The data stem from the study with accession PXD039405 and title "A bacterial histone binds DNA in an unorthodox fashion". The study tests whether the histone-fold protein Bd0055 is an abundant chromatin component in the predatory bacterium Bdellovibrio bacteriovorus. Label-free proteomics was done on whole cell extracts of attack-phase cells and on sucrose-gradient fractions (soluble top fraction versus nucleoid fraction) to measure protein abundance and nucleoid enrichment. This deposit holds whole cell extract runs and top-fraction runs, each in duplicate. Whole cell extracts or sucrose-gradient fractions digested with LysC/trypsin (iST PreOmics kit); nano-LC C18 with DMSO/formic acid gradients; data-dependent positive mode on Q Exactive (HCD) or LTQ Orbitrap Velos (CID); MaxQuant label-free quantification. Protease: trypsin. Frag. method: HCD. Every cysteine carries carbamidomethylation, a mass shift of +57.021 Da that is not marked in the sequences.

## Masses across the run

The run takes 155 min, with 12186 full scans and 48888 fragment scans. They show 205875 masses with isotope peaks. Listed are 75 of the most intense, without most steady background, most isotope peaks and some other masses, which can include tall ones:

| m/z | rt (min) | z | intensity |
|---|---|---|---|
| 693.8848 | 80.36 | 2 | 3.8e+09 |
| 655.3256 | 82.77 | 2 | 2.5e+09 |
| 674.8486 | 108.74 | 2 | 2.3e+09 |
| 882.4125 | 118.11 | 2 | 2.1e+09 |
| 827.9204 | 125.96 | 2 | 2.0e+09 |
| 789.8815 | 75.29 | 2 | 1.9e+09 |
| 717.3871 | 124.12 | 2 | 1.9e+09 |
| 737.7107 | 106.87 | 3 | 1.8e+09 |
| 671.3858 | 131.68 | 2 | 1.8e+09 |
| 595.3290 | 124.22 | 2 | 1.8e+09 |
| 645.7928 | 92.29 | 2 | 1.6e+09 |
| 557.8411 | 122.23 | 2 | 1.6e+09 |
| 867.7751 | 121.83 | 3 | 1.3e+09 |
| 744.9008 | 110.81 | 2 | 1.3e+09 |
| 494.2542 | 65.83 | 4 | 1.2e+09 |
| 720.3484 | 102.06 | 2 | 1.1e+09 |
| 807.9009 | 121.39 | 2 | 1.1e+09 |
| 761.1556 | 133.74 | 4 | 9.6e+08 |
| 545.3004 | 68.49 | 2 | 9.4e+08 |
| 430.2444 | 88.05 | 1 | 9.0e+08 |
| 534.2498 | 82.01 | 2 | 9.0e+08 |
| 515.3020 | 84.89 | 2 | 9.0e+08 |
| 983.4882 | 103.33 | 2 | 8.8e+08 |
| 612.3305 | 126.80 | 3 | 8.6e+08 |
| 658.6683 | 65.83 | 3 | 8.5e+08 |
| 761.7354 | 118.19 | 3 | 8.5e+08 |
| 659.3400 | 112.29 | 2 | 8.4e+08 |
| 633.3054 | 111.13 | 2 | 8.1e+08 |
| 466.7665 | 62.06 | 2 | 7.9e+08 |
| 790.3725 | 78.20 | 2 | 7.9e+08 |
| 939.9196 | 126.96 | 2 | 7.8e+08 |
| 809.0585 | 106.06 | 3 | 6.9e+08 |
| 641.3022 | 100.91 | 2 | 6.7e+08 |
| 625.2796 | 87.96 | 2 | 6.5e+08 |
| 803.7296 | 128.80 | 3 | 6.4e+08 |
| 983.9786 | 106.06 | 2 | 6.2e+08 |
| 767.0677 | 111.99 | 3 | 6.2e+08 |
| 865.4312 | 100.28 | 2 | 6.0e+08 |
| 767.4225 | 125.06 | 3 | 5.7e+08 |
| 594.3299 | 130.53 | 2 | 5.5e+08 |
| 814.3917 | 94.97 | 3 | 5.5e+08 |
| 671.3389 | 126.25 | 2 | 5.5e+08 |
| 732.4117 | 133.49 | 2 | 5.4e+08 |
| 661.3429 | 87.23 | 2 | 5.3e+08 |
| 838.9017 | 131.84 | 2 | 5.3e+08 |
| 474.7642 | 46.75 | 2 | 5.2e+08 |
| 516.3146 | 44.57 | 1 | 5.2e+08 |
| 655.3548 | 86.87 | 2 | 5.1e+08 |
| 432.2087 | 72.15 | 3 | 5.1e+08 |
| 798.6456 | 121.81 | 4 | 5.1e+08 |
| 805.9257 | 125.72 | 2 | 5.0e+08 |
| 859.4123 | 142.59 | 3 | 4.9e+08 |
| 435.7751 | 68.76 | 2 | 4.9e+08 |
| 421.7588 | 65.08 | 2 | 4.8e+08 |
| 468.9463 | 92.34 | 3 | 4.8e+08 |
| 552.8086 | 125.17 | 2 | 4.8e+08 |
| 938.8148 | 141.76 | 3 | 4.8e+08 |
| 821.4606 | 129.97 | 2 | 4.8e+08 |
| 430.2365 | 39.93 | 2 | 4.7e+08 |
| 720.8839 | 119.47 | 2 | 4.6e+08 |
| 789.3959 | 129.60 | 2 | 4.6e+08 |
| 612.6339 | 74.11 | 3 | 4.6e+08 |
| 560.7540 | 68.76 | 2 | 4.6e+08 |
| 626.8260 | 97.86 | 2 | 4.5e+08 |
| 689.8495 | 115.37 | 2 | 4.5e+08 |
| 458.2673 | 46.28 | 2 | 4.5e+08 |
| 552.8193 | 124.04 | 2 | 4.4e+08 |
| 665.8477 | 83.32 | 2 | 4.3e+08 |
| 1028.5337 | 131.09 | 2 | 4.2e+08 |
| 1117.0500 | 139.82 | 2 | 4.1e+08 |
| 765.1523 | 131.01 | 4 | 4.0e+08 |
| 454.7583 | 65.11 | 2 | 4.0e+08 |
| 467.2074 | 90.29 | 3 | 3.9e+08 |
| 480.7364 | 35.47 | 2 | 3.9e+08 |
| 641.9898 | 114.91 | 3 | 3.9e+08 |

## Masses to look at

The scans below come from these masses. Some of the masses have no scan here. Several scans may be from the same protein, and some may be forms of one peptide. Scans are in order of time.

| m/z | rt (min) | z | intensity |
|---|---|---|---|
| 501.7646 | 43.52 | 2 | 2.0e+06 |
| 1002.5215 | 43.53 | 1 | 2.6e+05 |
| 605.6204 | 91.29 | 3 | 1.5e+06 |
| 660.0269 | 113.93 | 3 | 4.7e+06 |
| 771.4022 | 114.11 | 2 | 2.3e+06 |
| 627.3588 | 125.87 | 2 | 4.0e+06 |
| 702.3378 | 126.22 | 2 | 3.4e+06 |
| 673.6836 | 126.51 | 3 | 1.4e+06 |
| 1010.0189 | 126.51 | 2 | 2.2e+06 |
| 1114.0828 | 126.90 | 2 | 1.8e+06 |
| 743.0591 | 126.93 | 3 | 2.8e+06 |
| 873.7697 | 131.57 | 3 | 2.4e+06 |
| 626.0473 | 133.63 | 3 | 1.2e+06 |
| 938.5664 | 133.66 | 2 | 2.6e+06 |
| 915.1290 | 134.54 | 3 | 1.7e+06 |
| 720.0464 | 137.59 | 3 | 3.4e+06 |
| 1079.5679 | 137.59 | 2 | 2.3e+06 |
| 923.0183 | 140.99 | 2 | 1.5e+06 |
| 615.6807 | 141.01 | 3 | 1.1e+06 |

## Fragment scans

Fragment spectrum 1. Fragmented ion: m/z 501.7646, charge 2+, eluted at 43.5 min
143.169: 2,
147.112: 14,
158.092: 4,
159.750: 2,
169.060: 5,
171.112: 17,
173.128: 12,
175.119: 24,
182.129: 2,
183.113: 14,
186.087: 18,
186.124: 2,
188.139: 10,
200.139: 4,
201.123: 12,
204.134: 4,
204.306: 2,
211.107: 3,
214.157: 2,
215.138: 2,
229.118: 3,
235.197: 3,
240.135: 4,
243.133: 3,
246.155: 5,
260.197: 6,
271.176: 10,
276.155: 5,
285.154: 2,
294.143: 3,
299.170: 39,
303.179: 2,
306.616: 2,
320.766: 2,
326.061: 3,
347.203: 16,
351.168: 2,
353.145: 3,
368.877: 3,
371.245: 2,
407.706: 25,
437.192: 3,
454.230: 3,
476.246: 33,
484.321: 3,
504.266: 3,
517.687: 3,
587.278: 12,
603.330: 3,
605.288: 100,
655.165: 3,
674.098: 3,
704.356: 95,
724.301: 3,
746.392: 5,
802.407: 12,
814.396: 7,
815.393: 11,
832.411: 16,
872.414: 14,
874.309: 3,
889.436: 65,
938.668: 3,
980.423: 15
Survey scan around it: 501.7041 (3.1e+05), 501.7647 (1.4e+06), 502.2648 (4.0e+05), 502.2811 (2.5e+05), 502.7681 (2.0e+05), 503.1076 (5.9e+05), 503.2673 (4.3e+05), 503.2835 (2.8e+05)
Rank 1: LGQVEETAR, high, 99%
What each peak is:
143.169: 2 (none),
147.112: 14 (none),
158.092: 4 (y1-NH3),
159.750: 2 (none),
169.060: 5 (none),
171.112: 17 (b2),
173.128: 12 (none),
175.119: 24 (y1),
182.129: 2 (none),
183.113: 14 (none),
186.087: 18 (int GQ),
186.124: 2 (none),
188.139: 10 (none),
200.139: 4 (none),
201.123: 12 (int VE-CO),
204.134: 4 (none),
204.306: 2 (none),
211.107: 3 (int VE-H2O),
214.157: 2 (none),
215.138: 2 (none),
229.118: 3 (int VE),
235.197: 3 (none),
240.135: 4 (none),
243.133: 3 (none),
246.155: 5 (y2),
260.197: 6 (none),
271.176: 10 (a3),
276.155: 5 (none),
285.154: 2 (int GQV),
294.143: 3 (y5-H2O²⁺),
299.170: 39 (b3),
303.179: 2 (none),
306.616: 2 (none),
320.766: 2 (none),
326.061: 3 (none),
347.203: 16 (y3),
351.168: 2 (none),
353.145: 3 (none),
368.877: 3 (none),
371.245: 2 (none),
407.706: 25 (y7-H2O²⁺),
437.192: 3 (none),
454.230: 3 (none),
476.246: 33 (y4),
484.321: 3 (none),
504.266: 3 (none),
517.687: 3 (none),
587.278: 12 (y5-H2O),
603.330: 3 (none),
605.288: 100 (y5),
655.165: 3 (none),
674.098: 3 (none),
704.356: 95 (y6),
724.301: 3 (none),
746.392: 5 (none),
802.407: 12 (none),
814.396: 7 (none),
815.393: 11 (y7-NH3),
832.411: 16 (y7),
872.414: 14 (y8-NH3),
874.309: 3 (none),
889.436: 65 (y8),
938.668: 3 (none),
980.423: 15 (none)

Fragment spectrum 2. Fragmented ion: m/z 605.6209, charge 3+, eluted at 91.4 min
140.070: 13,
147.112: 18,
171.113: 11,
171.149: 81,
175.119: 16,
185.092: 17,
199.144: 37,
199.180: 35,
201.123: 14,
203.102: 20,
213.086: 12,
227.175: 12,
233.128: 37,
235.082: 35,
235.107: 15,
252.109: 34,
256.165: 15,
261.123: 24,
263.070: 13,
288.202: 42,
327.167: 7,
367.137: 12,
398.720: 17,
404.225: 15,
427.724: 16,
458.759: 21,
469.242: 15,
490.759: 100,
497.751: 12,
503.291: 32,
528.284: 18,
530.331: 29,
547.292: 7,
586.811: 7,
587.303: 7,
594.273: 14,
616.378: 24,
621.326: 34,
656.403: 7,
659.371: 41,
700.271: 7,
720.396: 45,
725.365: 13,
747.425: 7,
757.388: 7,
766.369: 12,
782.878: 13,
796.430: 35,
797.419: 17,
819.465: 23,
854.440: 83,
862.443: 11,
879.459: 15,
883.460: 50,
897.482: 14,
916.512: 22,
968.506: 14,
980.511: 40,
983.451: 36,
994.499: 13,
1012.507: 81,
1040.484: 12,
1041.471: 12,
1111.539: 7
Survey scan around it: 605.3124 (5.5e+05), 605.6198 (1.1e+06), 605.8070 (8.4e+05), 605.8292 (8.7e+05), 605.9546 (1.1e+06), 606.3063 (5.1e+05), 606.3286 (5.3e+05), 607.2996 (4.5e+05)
Rank 1: NHDFEGFATHELEIR, high, 99%
What each peak is:
140.070: 13 (none),
147.112: 18 (none),
171.113: 11 (none),
171.149: 81 (none),
175.119: 16 (y1),
185.092: 17 (none),
199.144: 37 (none),
199.180: 35 (none),
201.123: 14 (none),
203.102: 20 (none),
213.086: 12 (none),
227.175: 12 (none),
233.128: 37 (none),
235.082: 35 (b2-NH3),
235.107: 15 (none),
252.109: 34 (b2),
256.165: 15 (none),
261.123: 24 (none),
263.070: 13 (none),
288.202: 42 (y2),
327.167: 7 (none),
367.137: 12 (b3),
398.720: 17 (y6²⁺),
404.225: 15 (none),
427.724: 16 (none),
458.759: 21 (none),
469.242: 15 (none),
490.759: 100 (none),
497.751: 12 (none),
503.291: 32 (none),
528.284: 18 (none),
530.331: 29 (y4),
547.292: 7 (none),
586.811: 7 (y10²⁺),
587.303: 7 (none),
594.273: 14 (none),
616.378: 24 (none),
621.326: 34 (none),
656.403: 7 (none),
659.371: 41 (y5),
700.271: 7 (b6),
720.396: 45 (none),
725.365: 13 (none),
747.425: 7 (none),
757.388: 7 (none),
766.369: 12 (none),
782.878: 13 (none),
796.430: 35 (y6),
797.419: 17 (none),
819.465: 23 (none),
854.440: 83 (none),
862.443: 11 (none),
879.459: 15 (y7-H2O),
883.460: 50 (none),
897.482: 14 (y7),
916.512: 22 (none),
968.506: 14 (y8),
980.511: 40 (none),
983.451: 36 (none),
994.499: 13 (none),
1012.507: 81 (none),
1040.484: 12 (none),
1041.471: 12 (none),
1111.539: 7 (none)
Apparently also in the isolation window: VVGTPTQFSFK [z=2] - y1 at 147.112; b2 at 199.144; b3 at 256.165; y4 at 528.284; y6 at 757.388; y7 at 854.440; y9 at 1012.507

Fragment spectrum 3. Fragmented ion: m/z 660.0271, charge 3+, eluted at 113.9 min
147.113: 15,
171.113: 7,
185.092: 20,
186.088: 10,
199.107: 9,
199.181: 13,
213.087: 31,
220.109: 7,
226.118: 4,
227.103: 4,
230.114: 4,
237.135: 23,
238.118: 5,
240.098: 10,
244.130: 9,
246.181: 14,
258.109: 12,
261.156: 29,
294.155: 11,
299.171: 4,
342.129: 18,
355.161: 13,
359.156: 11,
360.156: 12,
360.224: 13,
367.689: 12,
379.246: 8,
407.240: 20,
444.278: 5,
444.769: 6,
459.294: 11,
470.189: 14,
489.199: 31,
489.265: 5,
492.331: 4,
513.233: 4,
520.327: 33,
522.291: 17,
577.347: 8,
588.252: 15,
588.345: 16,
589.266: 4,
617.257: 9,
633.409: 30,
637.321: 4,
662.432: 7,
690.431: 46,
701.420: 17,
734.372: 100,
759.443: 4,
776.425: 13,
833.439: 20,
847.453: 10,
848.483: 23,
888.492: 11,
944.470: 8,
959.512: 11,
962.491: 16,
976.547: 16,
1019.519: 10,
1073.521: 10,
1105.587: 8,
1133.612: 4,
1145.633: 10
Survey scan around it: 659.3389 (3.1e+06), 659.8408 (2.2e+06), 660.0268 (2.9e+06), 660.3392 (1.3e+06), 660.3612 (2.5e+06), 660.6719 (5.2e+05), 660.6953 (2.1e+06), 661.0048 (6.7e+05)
Rank 1: VHGLILGPTQEVPDFEVK, high, 99%
What each peak is:
147.113: 15 (y1),
171.113: 7 (int GL),
185.092: 20 (int PD-CO),
186.088: 10 (none),
199.107: 9 (int PT),
199.181: 13 (none),
213.087: 31 (int PD),
220.109: 7 (none),
226.118: 4 (none),
227.103: 4 (none),
230.114: 4 (int TQ),
237.135: 23 (b2),
238.118: 5 (none),
240.098: 10 (int QE-H2O),
244.130: 9 (none),
246.181: 14 (y2),
258.109: 12 (int QE),
261.156: 29 (none),
294.155: 11 (b3),
299.171: 4 (none),
342.129: 18 (none),
355.161: 13 (none),
359.156: 11 (int TQE),
360.156: 12 (int PDF),
360.224: 13 (none),
367.689: 12 (y6²⁺),
379.246: 8 (a4),
407.240: 20 (b4),
444.278: 5 (none),
444.769: 6 (b9²⁺),
459.294: 11 (none),
470.189: 14 (none),
489.199: 31 (int PDFE),
489.265: 5 (none),
492.331: 4 (a5),
513.233: 4 (none),
520.327: 33 (b5),
522.291: 17 (y4),
577.347: 8 (none),
588.252: 15 (none),
588.345: 16 (none),
589.266: 4 (none),
617.257: 9 (none),
633.409: 30 (b6),
637.321: 4 (y5),
662.432: 7 (a7),
690.431: 46 (b7),
701.420: 17 (none),
734.372: 100 (y6),
759.443: 4 (none),
776.425: 13 (none),
833.439: 20 (y7),
847.453: 10 (none),
848.483: 23 (none),
888.492: 11 (none),
944.470: 8 (y8-H2O),
959.512: 11 (none),
962.491: 16 (y8),
976.547: 16 (none),
1019.519: 10 (none),
1073.521: 10 (y9-NH3),
1105.587: 8 (none),
1133.612: 4 (none),
1145.633: 10 (b11)

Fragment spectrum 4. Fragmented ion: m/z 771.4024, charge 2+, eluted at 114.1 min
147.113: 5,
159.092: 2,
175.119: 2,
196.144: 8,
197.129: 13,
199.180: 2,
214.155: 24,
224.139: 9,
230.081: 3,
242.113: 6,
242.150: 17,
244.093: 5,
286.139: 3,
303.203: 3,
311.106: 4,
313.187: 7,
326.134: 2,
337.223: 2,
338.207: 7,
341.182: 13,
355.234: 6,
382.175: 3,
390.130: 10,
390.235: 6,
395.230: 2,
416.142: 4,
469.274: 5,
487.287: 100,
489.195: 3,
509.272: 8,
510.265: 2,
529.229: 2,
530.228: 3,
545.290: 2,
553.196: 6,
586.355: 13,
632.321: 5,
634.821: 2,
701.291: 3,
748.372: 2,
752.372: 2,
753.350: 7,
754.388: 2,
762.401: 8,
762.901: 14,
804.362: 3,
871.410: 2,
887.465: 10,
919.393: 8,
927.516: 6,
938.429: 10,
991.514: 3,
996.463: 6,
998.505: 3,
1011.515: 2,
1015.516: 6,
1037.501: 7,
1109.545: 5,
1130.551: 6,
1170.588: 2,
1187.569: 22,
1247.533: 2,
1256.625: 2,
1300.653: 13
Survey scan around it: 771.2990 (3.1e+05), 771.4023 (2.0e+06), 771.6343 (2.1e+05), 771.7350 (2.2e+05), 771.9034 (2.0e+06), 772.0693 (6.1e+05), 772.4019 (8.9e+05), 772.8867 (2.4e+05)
Rank 1: QLLGDQDWVPSGVK, high, 99%
What each peak is:
147.113: 5 (y1),
159.092: 2 (W immonium),
175.119: 2 (none),
196.144: 8 (none),
197.129: 13 (int VP),
199.180: 2 (none),
214.155: 24 (a2),
224.139: 9 (b2-H2O),
230.081: 3 (none),
242.113: 6 (int PSG),
242.150: 17 (b2),
244.093: 5 (int DQ),
286.139: 3 (int LGD),
303.203: 3 (y3),
311.106: 4 (none),
313.187: 7 (none),
326.134: 2 (none),
337.223: 2 (b3-H2O),
338.207: 7 (b3-NH3),
341.182: 13 (int VPSG),
355.234: 6 (b3),
382.175: 3 (none),
390.130: 10 (none),
390.235: 6 (y4),
395.230: 2 (b4-NH3),
416.142: 4 (int GDQD),
469.274: 5 (y5-H2O),
487.287: 100 (y5),
489.195: 3 (none),
509.272: 8 (b5-H2O),
510.265: 2 (none),
529.229: 2 (none),
530.228: 3 (none),
545.290: 2 (none),
553.196: 6 (none),
586.355: 13 (y6),
632.321: 5 (none),
634.821: 2 (none),
701.291: 3 (none),
748.372: 2 (none),
752.372: 2 (none),
753.350: 7 (none),
754.388: 2 (none),
762.401: 8 (prec-H2O²⁺),
762.901: 14 (prec-H2O²⁺ isotope),
804.362: 3 (none),
871.410: 2 (none),
887.465: 10 (y8),
919.393: 8 (none),
927.516: 6 (none),
938.429: 10 (b8-H2O),
991.514: 3 (none),
996.463: 6 (none),
998.505: 3 (none),
1011.515: 2 (none),
1015.516: 6 (y9),
1037.501: 7 (b9-H2O),
1109.545: 5 (none),
1130.551: 6 (y10),
1170.588: 2 (none),
1187.569: 22 (y11),
1247.533: 2 (none),
1256.625: 2 (none),
1300.653: 13 (y12)

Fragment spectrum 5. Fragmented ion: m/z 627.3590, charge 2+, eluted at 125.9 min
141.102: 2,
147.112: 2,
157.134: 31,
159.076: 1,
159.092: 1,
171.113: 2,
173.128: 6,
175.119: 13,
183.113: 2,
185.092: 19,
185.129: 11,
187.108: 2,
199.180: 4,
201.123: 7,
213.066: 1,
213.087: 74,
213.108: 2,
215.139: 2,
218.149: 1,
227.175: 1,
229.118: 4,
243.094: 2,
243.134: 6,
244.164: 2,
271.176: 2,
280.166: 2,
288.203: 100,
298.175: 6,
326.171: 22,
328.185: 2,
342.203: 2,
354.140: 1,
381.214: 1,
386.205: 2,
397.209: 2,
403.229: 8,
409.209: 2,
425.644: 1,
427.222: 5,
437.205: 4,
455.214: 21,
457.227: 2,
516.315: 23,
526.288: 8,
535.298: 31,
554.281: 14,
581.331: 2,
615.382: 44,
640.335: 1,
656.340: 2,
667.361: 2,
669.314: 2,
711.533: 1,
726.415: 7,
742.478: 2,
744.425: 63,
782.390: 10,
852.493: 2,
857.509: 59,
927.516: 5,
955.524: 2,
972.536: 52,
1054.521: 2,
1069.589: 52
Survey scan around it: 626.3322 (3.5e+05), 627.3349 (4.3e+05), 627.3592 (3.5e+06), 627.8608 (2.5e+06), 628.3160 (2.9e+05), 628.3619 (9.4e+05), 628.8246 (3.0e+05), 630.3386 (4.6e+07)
Rank 1: ALPDIEVIDLR, high, 99%
What each peak is:
141.102: 2 (none),
147.112: 2 (none),
157.134: 31 (a2),
159.076: 1 (none),
159.092: 1 (none),
171.113: 2 (none),
173.128: 6 (none),
175.119: 13 (y1),
183.113: 2 (none),
185.092: 19 (int PD-CO),
185.129: 11 (b2),
187.108: 2 (none),
199.180: 4 (none),
201.123: 7 (int DI-CO),
213.066: 1 (none),
213.087: 74 (int PD),
213.108: 2 (none),
215.139: 2 (int IE-CO),
218.149: 1 (none),
227.175: 1 (none),
229.118: 4 (int DI),
243.094: 2 (none),
243.134: 6 (int IE),
244.164: 2 (none),
271.176: 2 (y2-NH3),
280.166: 2 (none),
288.203: 100 (y2),
298.175: 6 (none),
326.171: 22 (int LPD),
328.185: 2 (int VID),
342.203: 2 (int IEV),
354.140: 1 (none),
381.214: 1 (none),
386.205: 2 (y3-NH3),
397.209: 2 (b4),
403.229: 8 (y3),
409.209: 2 (none),
425.644: 1 (none),
427.222: 5 (none),
437.205: 4 (none),
455.214: 21 (int PDIE),
457.227: 2 (int DIEV),
516.315: 23 (y4),
526.288: 8 (y9-H2O²⁺),
535.298: 31 (y9²⁺),
554.281: 14 (int PDIEV),
581.331: 2 (none),
615.382: 44 (y5),
640.335: 1 (none),
656.340: 2 (none),
667.361: 2 (none),
669.314: 2 (none),
711.533: 1 (none),
726.415: 7 (y6-H2O),
742.478: 2 (none),
744.425: 63 (y6),
782.390: 10 (none),
852.493: 2 (none),
857.509: 59 (y7),
927.516: 5 (none),
955.524: 2 (none),
972.536: 52 (y8),
1054.521: 2 (none),
1069.589: 52 (y9)

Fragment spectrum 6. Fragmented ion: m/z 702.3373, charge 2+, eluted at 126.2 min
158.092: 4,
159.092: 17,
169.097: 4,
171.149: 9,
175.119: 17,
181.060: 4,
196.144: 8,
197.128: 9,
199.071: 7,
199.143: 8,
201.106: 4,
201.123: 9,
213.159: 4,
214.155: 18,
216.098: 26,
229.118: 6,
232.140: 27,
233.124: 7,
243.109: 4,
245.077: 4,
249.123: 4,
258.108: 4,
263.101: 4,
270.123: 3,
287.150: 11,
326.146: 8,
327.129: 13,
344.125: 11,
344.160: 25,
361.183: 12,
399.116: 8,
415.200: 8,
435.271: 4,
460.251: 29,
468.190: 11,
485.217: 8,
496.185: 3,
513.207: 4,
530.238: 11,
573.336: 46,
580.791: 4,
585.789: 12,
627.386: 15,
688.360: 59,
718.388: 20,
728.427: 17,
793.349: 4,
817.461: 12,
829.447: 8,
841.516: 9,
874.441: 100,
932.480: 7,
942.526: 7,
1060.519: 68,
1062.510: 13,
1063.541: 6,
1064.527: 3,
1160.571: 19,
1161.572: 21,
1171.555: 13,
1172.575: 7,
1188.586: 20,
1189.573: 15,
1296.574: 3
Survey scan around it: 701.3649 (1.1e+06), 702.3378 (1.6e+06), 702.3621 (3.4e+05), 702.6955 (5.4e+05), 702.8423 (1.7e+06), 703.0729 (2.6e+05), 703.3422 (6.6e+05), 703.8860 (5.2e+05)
Rank 1: TNQWWDIVEGR, high, 99%
What each peak is:
158.092: 4 (y1-NH3),
159.092: 17 (W immonium),
169.097: 4 (none),
171.149: 9 (none),
175.119: 17 (y1),
181.060: 4 (none),
196.144: 8 (none),
197.128: 9 (none),
199.071: 7 (b2-NH3),
199.143: 8 (none),
201.106: 4 (none),
201.123: 9 (int DI-CO),
213.159: 4 (int IV),
214.155: 18 (none),
216.098: 26 (b2),
229.118: 6 (int DI),
232.140: 27 (y2),
233.124: 7 (none),
243.109: 4 (int NQ),
245.077: 4 (none),
249.123: 4 (none),
258.108: 4 (none),
263.101: 4 (none),
270.123: 3 (none),
287.150: 11 (none),
326.146: 8 (b3-H2O),
327.129: 13 (b3-NH3),
344.125: 11 (none),
344.160: 25 (b3),
361.183: 12 (y3),
399.116: 8 (none),
415.200: 8 (int WDI),
435.271: 4 (none),
460.251: 29 (y4),
468.190: 11 (none),
485.217: 8 (none),
496.185: 3 (none),
513.207: 4 (b4-NH3),
530.238: 11 (b4),
573.336: 46 (y5),
580.791: 4 (none),
585.789: 12 (y9-H2O²⁺),
627.386: 15 (none),
688.360: 59 (y6),
718.388: 20 (none),
728.427: 17 (none),
793.349: 4 (none),
817.461: 12 (none),
829.447: 8 (none),
841.516: 9 (none),
874.441: 100 (y7),
932.480: 7 (none),
942.526: 7 (none),
1060.519: 68 (y8),
1062.510: 13 (none),
1063.541: 6 (none),
1064.527: 3 (none),
1160.571: 19 (none),
1161.572: 21 (none),
1171.555: 13 (y9-NH3),
1172.575: 7 (none),
1188.586: 20 (y9),
1189.573: 15 (none),
1296.574: 3 (none)

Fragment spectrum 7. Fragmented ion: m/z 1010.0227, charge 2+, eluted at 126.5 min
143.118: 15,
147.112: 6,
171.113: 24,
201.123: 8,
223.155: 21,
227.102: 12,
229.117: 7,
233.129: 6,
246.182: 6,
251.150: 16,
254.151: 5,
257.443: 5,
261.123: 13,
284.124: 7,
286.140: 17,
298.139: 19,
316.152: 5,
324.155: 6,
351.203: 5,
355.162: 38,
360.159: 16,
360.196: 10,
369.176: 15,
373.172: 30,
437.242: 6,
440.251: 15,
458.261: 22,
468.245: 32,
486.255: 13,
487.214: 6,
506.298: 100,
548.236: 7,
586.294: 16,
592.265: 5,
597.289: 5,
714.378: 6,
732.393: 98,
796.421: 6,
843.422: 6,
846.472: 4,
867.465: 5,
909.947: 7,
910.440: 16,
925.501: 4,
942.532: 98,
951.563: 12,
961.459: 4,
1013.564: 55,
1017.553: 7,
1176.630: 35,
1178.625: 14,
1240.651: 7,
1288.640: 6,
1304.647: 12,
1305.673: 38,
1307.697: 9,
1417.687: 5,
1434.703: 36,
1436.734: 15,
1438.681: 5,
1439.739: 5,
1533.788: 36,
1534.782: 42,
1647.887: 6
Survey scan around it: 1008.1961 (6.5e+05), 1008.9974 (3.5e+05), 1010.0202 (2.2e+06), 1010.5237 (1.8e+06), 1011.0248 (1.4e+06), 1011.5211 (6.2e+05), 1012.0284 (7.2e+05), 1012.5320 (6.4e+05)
Rank 1: AVDSIVEEYAPLPEPYVK, high, 99%
What each peak is:
143.118: 15 (a2),
147.112: 6 (y1),
171.113: 24 (b2),
201.123: 8 (int SI),
223.155: 21 (none),
227.102: 12 (int PE),
229.117: 7 (int VE),
233.129: 6 (int PY-CO),
246.182: 6 (y2),
251.150: 16 (none),
254.151: 5 (none),
257.443: 5 (none),
261.123: 13 (int PY),
284.124: 7 (none),
286.140: 17 (b3),
298.139: 19 (int DSI-H2O),
316.152: 5 (int DSI),
324.155: 6 (int PEP),
351.203: 5 (none),
355.162: 38 (b4-H2O),
360.159: 16 (none),
360.196: 10 (none),
369.176: 15 (none),
373.172: 30 (b4),
437.242: 6 (int PLPE),
440.251: 15 (none),
458.261: 22 (a5),
468.245: 32 (b5-H2O),
486.255: 13 (b5),
487.214: 6 (none),
506.298: 100 (y4),
548.236: 7 (none),
586.294: 16 (none),
592.265: 5 (none),
597.289: 5 (none),
714.378: 6 (none),
732.393: 98 (y6),
796.421: 6 (none),
843.422: 6 (none),
846.472: 4 (none),
867.465: 5 (none),
909.947: 7 (none),
910.440: 16 (none),
925.501: 4 (y8-NH3),
942.532: 98 (y8),
951.563: 12 (none),
961.459: 4 (none),
1013.564: 55 (y9),
1017.553: 7 (none),
1176.630: 35 (y10),
1178.625: 14 (none),
1240.651: 7 (none),
1288.640: 6 (y11-NH3),
1304.647: 12 (none),
1305.673: 38 (y11),
1307.697: 9 (none),
1417.687: 5 (y12-NH3),
1434.703: 36 (y12),
1436.734: 15 (none),
1438.681: 5 (none),
1439.739: 5 (none),
1533.788: 36 (y13),
1534.782: 42 (y13 isotope),
1647.887: 6 (none)

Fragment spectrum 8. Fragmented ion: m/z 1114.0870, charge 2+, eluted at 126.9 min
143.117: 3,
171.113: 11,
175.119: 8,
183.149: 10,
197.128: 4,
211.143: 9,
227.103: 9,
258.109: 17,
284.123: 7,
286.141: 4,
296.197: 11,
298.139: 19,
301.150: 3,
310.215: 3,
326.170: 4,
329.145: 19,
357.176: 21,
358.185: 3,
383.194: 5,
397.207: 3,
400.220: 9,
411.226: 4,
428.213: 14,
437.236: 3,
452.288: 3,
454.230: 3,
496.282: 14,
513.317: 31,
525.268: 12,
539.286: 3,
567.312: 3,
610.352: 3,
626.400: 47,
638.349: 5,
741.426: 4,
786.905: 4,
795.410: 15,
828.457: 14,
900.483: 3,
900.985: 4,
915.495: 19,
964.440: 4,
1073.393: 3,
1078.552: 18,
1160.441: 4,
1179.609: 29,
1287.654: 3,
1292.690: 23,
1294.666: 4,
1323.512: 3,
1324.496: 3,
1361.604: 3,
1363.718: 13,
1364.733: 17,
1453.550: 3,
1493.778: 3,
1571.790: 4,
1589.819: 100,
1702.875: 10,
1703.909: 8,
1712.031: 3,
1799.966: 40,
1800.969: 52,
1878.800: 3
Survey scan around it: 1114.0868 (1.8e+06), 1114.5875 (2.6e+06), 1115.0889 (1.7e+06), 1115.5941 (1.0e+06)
Rank 1: VAADAPLPEALTYSSDLPLQR, high, 98%
What each peak is:
143.117: 3 (a2),
171.113: 11 (b2),
175.119: 8 (y1),
183.149: 10 (int PL-CO),
197.128: 4 (none),
211.143: 9 (int PL),
227.103: 9 (int PE),
258.109: 17 (int AAD),
284.123: 7 (int DAP),
286.141: 4 (none),
296.197: 11 (none),
298.139: 19 (int PEA),
301.150: 3 (none),
310.215: 3 (none),
326.170: 4 (int DLP),
329.145: 19 (int AADA),
357.176: 21 (b4),
358.185: 3 (none),
383.194: 5 (none),
397.207: 3 (int DAPL),
400.220: 9 (a5),
411.226: 4 (int LPEA),
428.213: 14 (b5),
437.236: 3 (int PLPE),
452.288: 3 (int LPLQ),
454.230: 3 (none),
496.282: 14 (y4-NH3),
513.317: 31 (y4),
525.268: 12 (b6),
539.286: 3 (none),
567.312: 3 (none),
610.352: 3 (none),
626.400: 47 (y5),
638.349: 5 (b7),
741.426: 4 (y6),
786.905: 4 (y14-NH3²⁺),
795.410: 15 (y14²⁺),
828.457: 14 (y7),
900.483: 3 (y16²⁺),
900.985: 4 (y16²⁺ isotope),
915.495: 19 (y8),
964.440: 4 (none),
1073.393: 3 (none),
1078.552: 18 (y9),
1160.441: 4 (none),
1179.609: 29 (y10),
1287.654: 3 (none),
1292.690: 23 (y11),
1294.666: 4 (b13-H2O),
1323.512: 3 (none),
1324.496: 3 (none),
1361.604: 3 (none),
1363.718: 13 (y12),
1364.733: 17 (y12 isotope),
1453.550: 3 (none),
1493.778: 3 (none),
1571.790: 4 (y14-H2O),
1589.819: 100 (y14),
1702.875: 10 (none),
1703.909: 8 (none),
1712.031: 3 (none),
1799.966: 40 (y16),
1800.969: 52 (y16 isotope),
1878.800: 3 (none)

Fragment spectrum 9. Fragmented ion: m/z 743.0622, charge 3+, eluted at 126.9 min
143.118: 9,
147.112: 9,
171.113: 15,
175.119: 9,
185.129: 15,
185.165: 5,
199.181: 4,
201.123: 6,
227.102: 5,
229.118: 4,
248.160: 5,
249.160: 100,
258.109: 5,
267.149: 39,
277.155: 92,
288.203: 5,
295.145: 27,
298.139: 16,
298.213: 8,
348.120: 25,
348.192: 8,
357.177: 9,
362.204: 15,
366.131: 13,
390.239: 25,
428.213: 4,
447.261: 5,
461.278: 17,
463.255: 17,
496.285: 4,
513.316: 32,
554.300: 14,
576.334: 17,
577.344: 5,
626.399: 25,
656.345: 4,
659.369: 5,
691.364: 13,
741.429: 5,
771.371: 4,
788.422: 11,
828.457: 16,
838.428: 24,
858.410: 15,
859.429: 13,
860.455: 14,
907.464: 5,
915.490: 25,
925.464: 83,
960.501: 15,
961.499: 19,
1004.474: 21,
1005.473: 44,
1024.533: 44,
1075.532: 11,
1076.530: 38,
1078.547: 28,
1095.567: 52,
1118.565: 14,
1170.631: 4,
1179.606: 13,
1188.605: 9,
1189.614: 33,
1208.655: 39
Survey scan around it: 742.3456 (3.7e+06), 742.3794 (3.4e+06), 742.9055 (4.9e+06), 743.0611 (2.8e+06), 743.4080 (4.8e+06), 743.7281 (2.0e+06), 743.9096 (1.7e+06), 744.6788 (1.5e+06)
The same neutral mass as scan 8, in a different charge state and at about the same time. The peaks in common include scan 8's y1, y4, y5, y6, y7, y8, y9 and y10.
Rank 1: VAADAPLPEALTYSSDLPLQR, high, 99%
What each peak is:
143.118: 9 (a2),
147.112: 9 (none),
171.113: 15 (b2),
175.119: 9 (y1),
185.129: 15 (none),
185.165: 5 (none),
199.181: 4 (none),
201.123: 6 (none),
227.102: 5 (none),
229.118: 4 (none),
248.160: 5 (none),
249.160: 100 (none),
258.109: 5 (none),
267.149: 39 (none),
277.155: 92 (none),
288.203: 5 (none),
295.145: 27 (none),
298.139: 16 (none),
298.213: 8 (none),
348.120: 25 (none),
348.192: 8 (none),
357.177: 9 (b4),
362.204: 15 (none),
366.131: 13 (none),
390.239: 25 (none),
428.213: 4 (b5),
447.261: 5 (none),
461.278: 17 (none),
463.255: 17 (none),
496.285: 4 (y4-NH3),
513.316: 32 (y4),
554.300: 14 (none),
576.334: 17 (none),
577.344: 5 (none),
626.399: 25 (y5),
656.345: 4 (none),
659.369: 5 (none),
691.364: 13 (none),
741.429: 5 (y6),
771.371: 4 (none),
788.422: 11 (none),
828.457: 16 (y7),
838.428: 24 (none),
858.410: 15 (none),
859.429: 13 (none),
860.455: 14 (none),
907.464: 5 (none),
915.490: 25 (y8),
925.464: 83 (none),
960.501: 15 (none),
961.499: 19 (none),
1004.474: 21 (none),
1005.473: 44 (none),
1024.533: 44 (none),
1075.532: 11 (none),
1076.530: 38 (none),
1078.547: 28 (y9),
1095.567: 52 (none),
1118.565: 14 (none),
1170.631: 4 (none),
1179.606: 13 (y10),
1188.605: 9 (none),
1189.614: 33 (none),
1208.655: 39 (none)
Apparently also in the isolation window: YLIAVSFDLTNTK [z=2] - y1 at 147.112; y2 at 248.160; b2 at 277.155; y3 at 362.204; b3 at 390.239; b4 at 461.278; y4 at 463.255; y5 at 576.334; y6 at 691.364; y7 at 838.428; y8 at 925.464; y9 at 1024.533; y10 at 1095.567; y11 at 1208.655

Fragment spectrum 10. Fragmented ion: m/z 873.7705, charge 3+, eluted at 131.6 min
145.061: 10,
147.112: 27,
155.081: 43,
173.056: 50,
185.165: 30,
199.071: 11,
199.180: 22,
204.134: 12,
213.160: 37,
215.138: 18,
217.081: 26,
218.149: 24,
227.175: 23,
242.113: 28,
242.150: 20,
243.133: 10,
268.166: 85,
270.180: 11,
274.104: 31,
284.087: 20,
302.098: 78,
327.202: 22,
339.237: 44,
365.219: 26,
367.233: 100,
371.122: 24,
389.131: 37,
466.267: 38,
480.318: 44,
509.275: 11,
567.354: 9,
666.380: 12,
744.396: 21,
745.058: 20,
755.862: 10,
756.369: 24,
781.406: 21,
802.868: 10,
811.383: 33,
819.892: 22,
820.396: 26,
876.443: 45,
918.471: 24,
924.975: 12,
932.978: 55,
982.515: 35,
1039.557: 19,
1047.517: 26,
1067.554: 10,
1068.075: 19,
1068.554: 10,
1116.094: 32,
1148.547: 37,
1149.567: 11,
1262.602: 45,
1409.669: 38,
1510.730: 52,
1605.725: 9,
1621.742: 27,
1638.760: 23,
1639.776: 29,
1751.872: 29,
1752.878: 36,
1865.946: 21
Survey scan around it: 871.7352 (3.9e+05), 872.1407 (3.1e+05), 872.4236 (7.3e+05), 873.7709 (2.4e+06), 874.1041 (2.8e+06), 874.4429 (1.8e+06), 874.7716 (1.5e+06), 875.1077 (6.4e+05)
Rank 1: DGESPGLVIIQTFNTEHDSITFAK, high, 99%
What each peak is:
145.061: 10 (a2),
147.112: 27 (y1),
155.081: 43 (int PG),
173.056: 50 (b2),
185.165: 30 (int LV-CO),
199.071: 11 (int ES-H2O),
199.180: 22 (int II-CO),
204.134: 12 (none),
213.160: 37 (int LV),
215.138: 18 (int IT),
217.081: 26 (int ES),
218.149: 24 (y2),
227.175: 23 (int II),
242.113: 28 (int SPG),
242.150: 20 (int IQ),
243.133: 10 (none),
268.166: 85 (int PGL),
270.180: 11 (int GLV),
274.104: 31 (a3),
284.087: 20 (b3-H2O),
302.098: 78 (b3),
327.202: 22 (none),
339.237: 44 (none),
365.219: 26 (y3),
367.233: 100 (int PGLV),
371.122: 24 (b4-H2O),
389.131: 37 (b4),
466.267: 38 (y4),
480.318: 44 (int PGLVI),
509.275: 11 (none),
567.354: 9 (none),
666.380: 12 (y6),
744.396: 21 (none),
745.058: 20 (none),
755.862: 10 (y13²⁺),
756.369: 24 (none),
781.406: 21 (y7),
802.868: 10 (none),
811.383: 33 (y14-NH3²⁺),
819.892: 22 (y14²⁺),
820.396: 26 (y14²⁺ isotope),
876.443: 45 (y15²⁺),
918.471: 24 (y8),
924.975: 12 (none),
932.978: 55 (y16²⁺),
982.515: 35 (y17²⁺),
1039.557: 19 (none),
1047.517: 26 (y9),
1067.554: 10 (y19²⁺),
1068.075: 19 (none),
1068.554: 10 (none),
1116.094: 32 (y20²⁺),
1148.547: 37 (y10),
1149.567: 11 (none),
1262.602: 45 (y11),
1409.669: 38 (y12),
1510.730: 52 (y13),
1605.725: 9 (none),
1621.742: 27 (y14-NH3),
1638.760: 23 (y14),
1639.776: 29 (y14 isotope),
1751.872: 29 (y15),
1752.878: 36 (y15 isotope),
1865.946: 21 (none)

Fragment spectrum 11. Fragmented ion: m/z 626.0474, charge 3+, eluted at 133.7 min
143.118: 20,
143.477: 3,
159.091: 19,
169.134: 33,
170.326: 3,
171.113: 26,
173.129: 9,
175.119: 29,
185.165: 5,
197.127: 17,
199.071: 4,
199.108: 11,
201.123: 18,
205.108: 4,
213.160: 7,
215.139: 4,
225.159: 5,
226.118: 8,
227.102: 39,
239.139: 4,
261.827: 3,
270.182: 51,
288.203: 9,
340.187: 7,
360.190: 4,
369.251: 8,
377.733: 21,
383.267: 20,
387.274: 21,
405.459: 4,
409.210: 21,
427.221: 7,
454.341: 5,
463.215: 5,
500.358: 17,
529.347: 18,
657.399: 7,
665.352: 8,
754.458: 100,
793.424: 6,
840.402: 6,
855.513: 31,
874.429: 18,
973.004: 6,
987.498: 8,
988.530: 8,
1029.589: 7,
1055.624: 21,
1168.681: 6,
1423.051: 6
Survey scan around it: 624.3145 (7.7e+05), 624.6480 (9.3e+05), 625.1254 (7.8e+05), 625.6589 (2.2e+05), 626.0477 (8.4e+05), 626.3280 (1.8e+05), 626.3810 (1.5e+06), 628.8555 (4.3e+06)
Rank 1: GIVLVPEISLTPQLIQR, fairly high, 85%; or GLVLVPEISLTPQLIQR, very low, 10%
The I/L forms fit the peaks equally well.
What each peak is under the best match:
143.118: 20 (a2),
143.477: 3 (none),
159.091: 19 (none),
169.134: 33 (int VP-CO),
170.326: 3 (none),
171.113: 26 (b2),
173.129: 9 (int IS-CO),
175.119: 29 (y1),
185.165: 5 (int IV-CO),
197.127: 17 (int VP),
199.071: 4 (none),
199.108: 11 (int TP),
201.123: 18 (int IS),
205.108: 4 (none),
213.160: 7 (int IV),
215.139: 4 (int LT),
225.159: 5 (none),
226.118: 8 (int PQ),
227.102: 39 (int PE),
239.139: 4 (none),
261.827: 3 (none),
270.182: 51 (b3),
288.203: 9 (none),
340.187: 7 (int PEI),
360.190: 4 (none),
369.251: 8 (none),
377.733: 21 (y6²⁺),
383.267: 20 (b4),
387.274: 21 (none),
405.459: 4 (none),
409.210: 21 (none),
427.221: 7 (int PEIS),
454.341: 5 (none),
463.215: 5 (none),
500.358: 17 (none),
529.347: 18 (y4),
657.399: 7 (y5),
665.352: 8 (none),
754.458: 100 (y6),
793.424: 6 (none),
840.402: 6 (none),
855.513: 31 (y7),
874.429: 18 (none),
973.004: 6 (none),
987.498: 8 (none),
988.530: 8 (none),
1029.589: 7 (none),
1055.624: 21 (y9),
1168.681: 6 (none),
1423.051: 6 (none)

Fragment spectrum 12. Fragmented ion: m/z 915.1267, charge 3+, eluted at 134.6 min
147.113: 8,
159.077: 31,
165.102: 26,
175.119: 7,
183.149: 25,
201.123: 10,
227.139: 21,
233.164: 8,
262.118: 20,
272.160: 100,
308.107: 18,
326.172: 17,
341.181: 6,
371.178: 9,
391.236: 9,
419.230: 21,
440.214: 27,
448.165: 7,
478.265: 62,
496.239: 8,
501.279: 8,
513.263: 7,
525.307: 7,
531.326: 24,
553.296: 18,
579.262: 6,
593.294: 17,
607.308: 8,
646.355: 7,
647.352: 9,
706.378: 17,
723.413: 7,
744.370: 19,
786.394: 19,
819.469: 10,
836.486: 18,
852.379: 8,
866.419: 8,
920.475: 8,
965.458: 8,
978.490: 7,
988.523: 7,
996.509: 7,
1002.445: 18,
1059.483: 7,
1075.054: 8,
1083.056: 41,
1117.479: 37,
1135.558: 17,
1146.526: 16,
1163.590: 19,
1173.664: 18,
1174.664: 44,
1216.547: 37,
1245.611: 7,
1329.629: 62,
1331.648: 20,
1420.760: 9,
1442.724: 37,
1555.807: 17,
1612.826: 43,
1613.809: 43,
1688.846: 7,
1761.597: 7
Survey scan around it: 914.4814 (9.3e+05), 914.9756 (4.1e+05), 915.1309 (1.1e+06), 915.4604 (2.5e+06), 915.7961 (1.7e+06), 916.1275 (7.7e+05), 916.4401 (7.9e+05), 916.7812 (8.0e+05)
Rank 1: SALFCPIDNLGLIIVDEEHEPSFK, high, 99%
What each peak is:
147.113: 8 (y1),
159.077: 31 (b2),
165.102: 26 (none),
175.119: 7 (none),
183.149: 25 (none),
201.123: 10 (none),
227.139: 21 (none),
233.164: 8 (none),
262.118: 20 (none),
272.160: 100 (b3),
308.107: 18 (int FC),
326.172: 17 (int PID),
341.181: 6 (none),
371.178: 9 (none),
391.236: 9 (a4),
419.230: 21 (b4),
440.214: 27 (int PIDN),
448.165: 7 (none),
478.265: 62 (y4),
496.239: 8 (none),
501.279: 8 (none),
513.263: 7 (none),
525.307: 7 (none),
531.326: 24 (none),
553.296: 18 (int PIDNL),
579.262: 6 (b5),
593.294: 17 (none),
607.308: 8 (y5),
646.355: 7 (none),
647.352: 9 (none),
706.378: 17 (none),
723.413: 7 (none),
744.370: 19 (y6),
786.394: 19 (none),
819.469: 10 (none),
836.486: 18 (none),
852.379: 8 (none),
866.419: 8 (none),
920.475: 8 (y16²⁺),
965.458: 8 (none),
978.490: 7 (none),
988.523: 7 (none),
996.509: 7 (none),
1002.445: 18 (y8),
1059.483: 7 (none),
1075.054: 8 (none),
1083.056: 41 (y19²⁺),
1117.479: 37 (y9),
1135.558: 17 (none),
1146.526: 16 (none),
1163.590: 19 (none),
1173.664: 18 (none),
1174.664: 44 (none),
1216.547: 37 (y10),
1245.611: 7 (none),
1329.629: 62 (y11),
1331.648: 20 (none),
1420.760: 9 (none),
1442.724: 37 (y12),
1555.807: 17 (y13),
1612.826: 43 (y14),
1613.809: 43 (none),
1688.846: 7 (none),
1761.597: 7 (none)

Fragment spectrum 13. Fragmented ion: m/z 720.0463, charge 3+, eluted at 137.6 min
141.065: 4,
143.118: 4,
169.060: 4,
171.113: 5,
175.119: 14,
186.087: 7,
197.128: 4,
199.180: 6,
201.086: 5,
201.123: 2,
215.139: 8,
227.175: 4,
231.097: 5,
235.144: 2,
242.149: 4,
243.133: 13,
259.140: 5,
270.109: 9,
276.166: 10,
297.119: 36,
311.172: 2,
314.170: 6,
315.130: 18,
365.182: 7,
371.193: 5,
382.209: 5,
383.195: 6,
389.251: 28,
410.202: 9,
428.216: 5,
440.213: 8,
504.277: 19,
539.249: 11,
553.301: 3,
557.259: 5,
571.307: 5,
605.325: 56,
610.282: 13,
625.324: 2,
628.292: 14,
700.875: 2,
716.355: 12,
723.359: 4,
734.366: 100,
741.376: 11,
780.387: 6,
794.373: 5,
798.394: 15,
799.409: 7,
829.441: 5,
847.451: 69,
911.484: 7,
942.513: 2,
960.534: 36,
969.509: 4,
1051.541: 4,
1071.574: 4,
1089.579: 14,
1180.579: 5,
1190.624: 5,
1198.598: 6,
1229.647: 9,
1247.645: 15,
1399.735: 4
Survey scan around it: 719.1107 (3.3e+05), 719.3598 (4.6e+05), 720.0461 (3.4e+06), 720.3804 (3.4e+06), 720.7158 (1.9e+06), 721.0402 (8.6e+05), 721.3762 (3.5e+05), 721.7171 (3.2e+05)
Rank 1: EGQLEAIGLGTELLETDLTR, high, 99%
What each peak is:
141.065: 4 (none),
143.118: 4 (int IG-CO),
169.060: 4 (b2-H2O),
171.113: 5 (int IG),
175.119: 14 (y1),
186.087: 7 (int GQ),
197.128: 4 (int LT-H2O),
199.180: 6 (int LL-CO),
201.086: 5 (int EA),
201.123: 2 (none),
215.139: 8 (int LT),
227.175: 4 (int LL),
231.097: 5 (int TE),
235.144: 2 (none),
242.149: 4 (int QL),
243.133: 13 (int LE),
259.140: 5 (y2-NH3),
270.109: 9 (none),
276.166: 10 (y2),
297.119: 36 (b3-H2O),
311.172: 2 (none),
314.170: 6 (int LEA),
315.130: 18 (b3),
365.182: 7 (none),
371.193: 5 (int QLE),
382.209: 5 (none),
383.195: 6 (none),
389.251: 28 (y3),
410.202: 9 (b4-H2O),
428.216: 5 (b4),
440.213: 8 (none),
504.277: 19 (y4),
539.249: 11 (b5-H2O),
553.301: 3 (none),
557.259: 5 (b5),
571.307: 5 (none),
605.325: 56 (y5),
610.282: 13 (b6-H2O),
625.324: 2 (none),
628.292: 14 (b6),
700.875: 2 (none),
716.355: 12 (y6-H2O),
723.359: 4 (none),
734.366: 100 (y6),
741.376: 11 (b7),
780.387: 6 (b8-H2O),
794.373: 5 (none),
798.394: 15 (b8),
799.409: 7 (none),
829.441: 5 (y7-H2O),
847.451: 69 (y7),
911.484: 7 (b9),
942.513: 2 (none),
960.534: 36 (y8),
969.509: 4 (none),
1051.541: 4 (b11-H2O),
1071.574: 4 (y9-H2O),
1089.579: 14 (y9),
1180.579: 5 (b12-H2O),
1190.624: 5 (y10),
1198.598: 6 (b12),
1229.647: 9 (none),
1247.645: 15 (y11),
1399.735: 4 (y13-H2O)

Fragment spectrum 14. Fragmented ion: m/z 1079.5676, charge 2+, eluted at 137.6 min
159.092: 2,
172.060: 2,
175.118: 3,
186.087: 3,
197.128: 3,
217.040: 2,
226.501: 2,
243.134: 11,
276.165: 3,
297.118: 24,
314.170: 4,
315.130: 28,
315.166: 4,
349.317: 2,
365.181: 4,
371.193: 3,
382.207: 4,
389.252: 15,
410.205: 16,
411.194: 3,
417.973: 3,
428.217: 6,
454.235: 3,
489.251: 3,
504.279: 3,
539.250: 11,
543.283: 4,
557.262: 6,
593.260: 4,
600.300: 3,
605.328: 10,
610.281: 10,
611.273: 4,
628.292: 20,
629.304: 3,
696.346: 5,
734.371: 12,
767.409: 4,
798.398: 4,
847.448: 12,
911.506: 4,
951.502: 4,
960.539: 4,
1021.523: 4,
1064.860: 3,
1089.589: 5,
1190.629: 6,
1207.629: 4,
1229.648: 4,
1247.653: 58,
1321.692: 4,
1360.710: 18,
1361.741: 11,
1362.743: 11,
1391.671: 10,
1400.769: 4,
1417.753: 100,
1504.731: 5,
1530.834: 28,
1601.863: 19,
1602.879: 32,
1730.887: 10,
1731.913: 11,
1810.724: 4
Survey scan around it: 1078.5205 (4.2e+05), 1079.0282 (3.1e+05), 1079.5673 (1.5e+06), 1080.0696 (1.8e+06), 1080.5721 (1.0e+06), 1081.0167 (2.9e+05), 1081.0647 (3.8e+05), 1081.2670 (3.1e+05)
Same neutral mass as scan 13, at another charge and at about the same time. Recurring here: scan 13's y4, y5, y6, y7, y8, y9, y10 and y11.
Rank 1: EGQLEAIGLGTELLETDLTR, high, 99%
What each peak is:
159.092: 2 (none),
172.060: 2 (none),
175.118: 3 (y1),
186.087: 3 (int GQ),
197.128: 3 (none),
217.040: 2 (none),
226.501: 2 (none),
243.134: 11 (int LE),
276.165: 3 (y2),
297.118: 24 (b3-H2O),
314.170: 4 (int LEA),
315.130: 28 (b3),
315.166: 4 (none),
349.317: 2 (none),
365.181: 4 (none),
371.193: 3 (int QLE),
382.207: 4 (none),
389.252: 15 (y3),
410.205: 16 (b4-H2O),
411.194: 3 (b4-NH3),
417.973: 3 (none),
428.217: 6 (b4),
454.235: 3 (none),
489.251: 3 (none),
504.279: 3 (y4),
539.250: 11 (b5-H2O),
543.283: 4 (none),
557.262: 6 (b5),
593.260: 4 (none),
600.300: 3 (a6),
605.328: 10 (y5),
610.281: 10 (b6-H2O),
611.273: 4 (b6-NH3),
628.292: 20 (b6),
629.304: 3 (none),
696.346: 5 (none),
734.371: 12 (y6),
767.409: 4 (none),
798.398: 4 (b8),
847.448: 12 (y7),
911.506: 4 (none),
951.502: 4 (none),
960.539: 4 (y8),
1021.523: 4 (none),
1064.860: 3 (none),
1089.589: 5 (y9),
1190.629: 6 (y10),
1207.629: 4 (none),
1229.648: 4 (y11-H2O),
1247.653: 58 (y11),
1321.692: 4 (none),
1360.710: 18 (y12),
1361.741: 11 (none),
1362.743: 11 (none),
1391.671: 10 (none),
1400.769: 4 (none),
1417.753: 100 (y13),
1504.731: 5 (none),
1530.834: 28 (y14),
1601.863: 19 (y15),
1602.879: 32 (y15 isotope),
1730.887: 10 (y16),
1731.913: 11 (none),
1810.724: 4 (none)

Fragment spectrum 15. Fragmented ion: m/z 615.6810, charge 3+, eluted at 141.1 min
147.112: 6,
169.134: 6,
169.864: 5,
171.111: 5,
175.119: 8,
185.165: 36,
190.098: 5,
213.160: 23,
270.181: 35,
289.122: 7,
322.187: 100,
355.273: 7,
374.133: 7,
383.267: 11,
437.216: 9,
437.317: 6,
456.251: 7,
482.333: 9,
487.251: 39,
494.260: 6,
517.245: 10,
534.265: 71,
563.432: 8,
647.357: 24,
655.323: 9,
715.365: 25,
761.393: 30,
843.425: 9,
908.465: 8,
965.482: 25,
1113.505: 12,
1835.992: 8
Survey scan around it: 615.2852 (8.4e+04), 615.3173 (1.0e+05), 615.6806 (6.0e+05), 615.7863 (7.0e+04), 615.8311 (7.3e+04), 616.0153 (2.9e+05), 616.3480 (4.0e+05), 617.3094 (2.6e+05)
Rank 1: LVGLVLADVGFNLPDFR, high, 99%
What each peak is:
147.112: 6 (none),
169.134: 6 (none),
169.864: 5 (none),
171.111: 5 (int GL),
175.119: 8 (y1),
185.165: 36 (a2),
190.098: 5 (none),
213.160: 23 (b2),
270.181: 35 (b3),
289.122: 7 (none),
322.187: 100 (y2),
355.273: 7 (none),
374.133: 7 (none),
383.267: 11 (b4),
437.216: 9 (y3),
437.317: 6 (none),
456.251: 7 (none),
482.333: 9 (b5),
487.251: 39 (none),
494.260: 6 (none),
517.245: 10 (y4-NH3),
534.265: 71 (y4),
563.432: 8 (none),
647.357: 24 (none),
655.323: 9 (none),
715.365: 25 (none),
761.393: 30 (y6),
843.425: 9 (none),
908.465: 8 (y7),
965.482: 25 (y8),
1113.505: 12 (none),
1835.992: 8 (none)

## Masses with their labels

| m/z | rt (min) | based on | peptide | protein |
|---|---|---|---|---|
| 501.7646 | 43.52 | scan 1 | LGQVEETAR | priA |
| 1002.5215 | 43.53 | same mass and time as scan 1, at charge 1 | LGQVEETAR | priA |
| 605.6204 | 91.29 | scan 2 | NHDFEGFATHELEIR | priA |
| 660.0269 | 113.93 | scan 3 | VHGLILGPTQEVPDFEVK | priA |
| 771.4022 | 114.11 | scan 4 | QLLGDQDWVPSGVK | priA |
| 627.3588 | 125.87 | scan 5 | ALPDIEVIDLR | priA |
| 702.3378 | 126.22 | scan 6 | TNQWWDIVEGR | priA |
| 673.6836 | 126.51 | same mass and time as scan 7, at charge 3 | AVDSIVEEYAPLPEPYVK | priA |
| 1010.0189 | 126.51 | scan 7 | AVDSIVEEYAPLPEPYVK | priA |
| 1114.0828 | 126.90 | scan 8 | VAADAPLPEALTYSSDLPLQR | priA |
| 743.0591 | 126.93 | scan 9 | VAADAPLPEALTYSSDLPLQR | priA |
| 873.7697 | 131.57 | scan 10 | DGESPGLVIIQTFNTEHDSITFAK | priA |
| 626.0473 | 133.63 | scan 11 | GIVLVPEISLTPQLIQR | priA |
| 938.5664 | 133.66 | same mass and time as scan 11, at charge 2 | GIVLVPEISLTPQLIQR | priA |
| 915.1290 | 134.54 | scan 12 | SALFCPIDNLGLIIVDEEHEPSFK | priA |
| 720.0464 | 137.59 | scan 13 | EGQLEAIGLGTELLETDLTR | priA |
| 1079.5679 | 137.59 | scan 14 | EGQLEAIGLGTELLETDLTR | priA |
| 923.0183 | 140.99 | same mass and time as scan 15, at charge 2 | LVGLVLADVGFNLPDFR | priA |
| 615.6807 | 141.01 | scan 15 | LVGLVLADVGFNLPDFR | priA |

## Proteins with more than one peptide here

- Scans 1, 2, 3, 4, 5, 6, 7, 8, 9, 10, 11, 12, 13, 14 and 15: 13 peptides of Replication restart protein PriA (priA, Q6MGZ0). These scans cover residues 9-29, 44-79, 177-193, 215-225, 234-257, 314-324, 424-443, 496-512, 534-572, 593-601 and 657-670 of its 681 residues.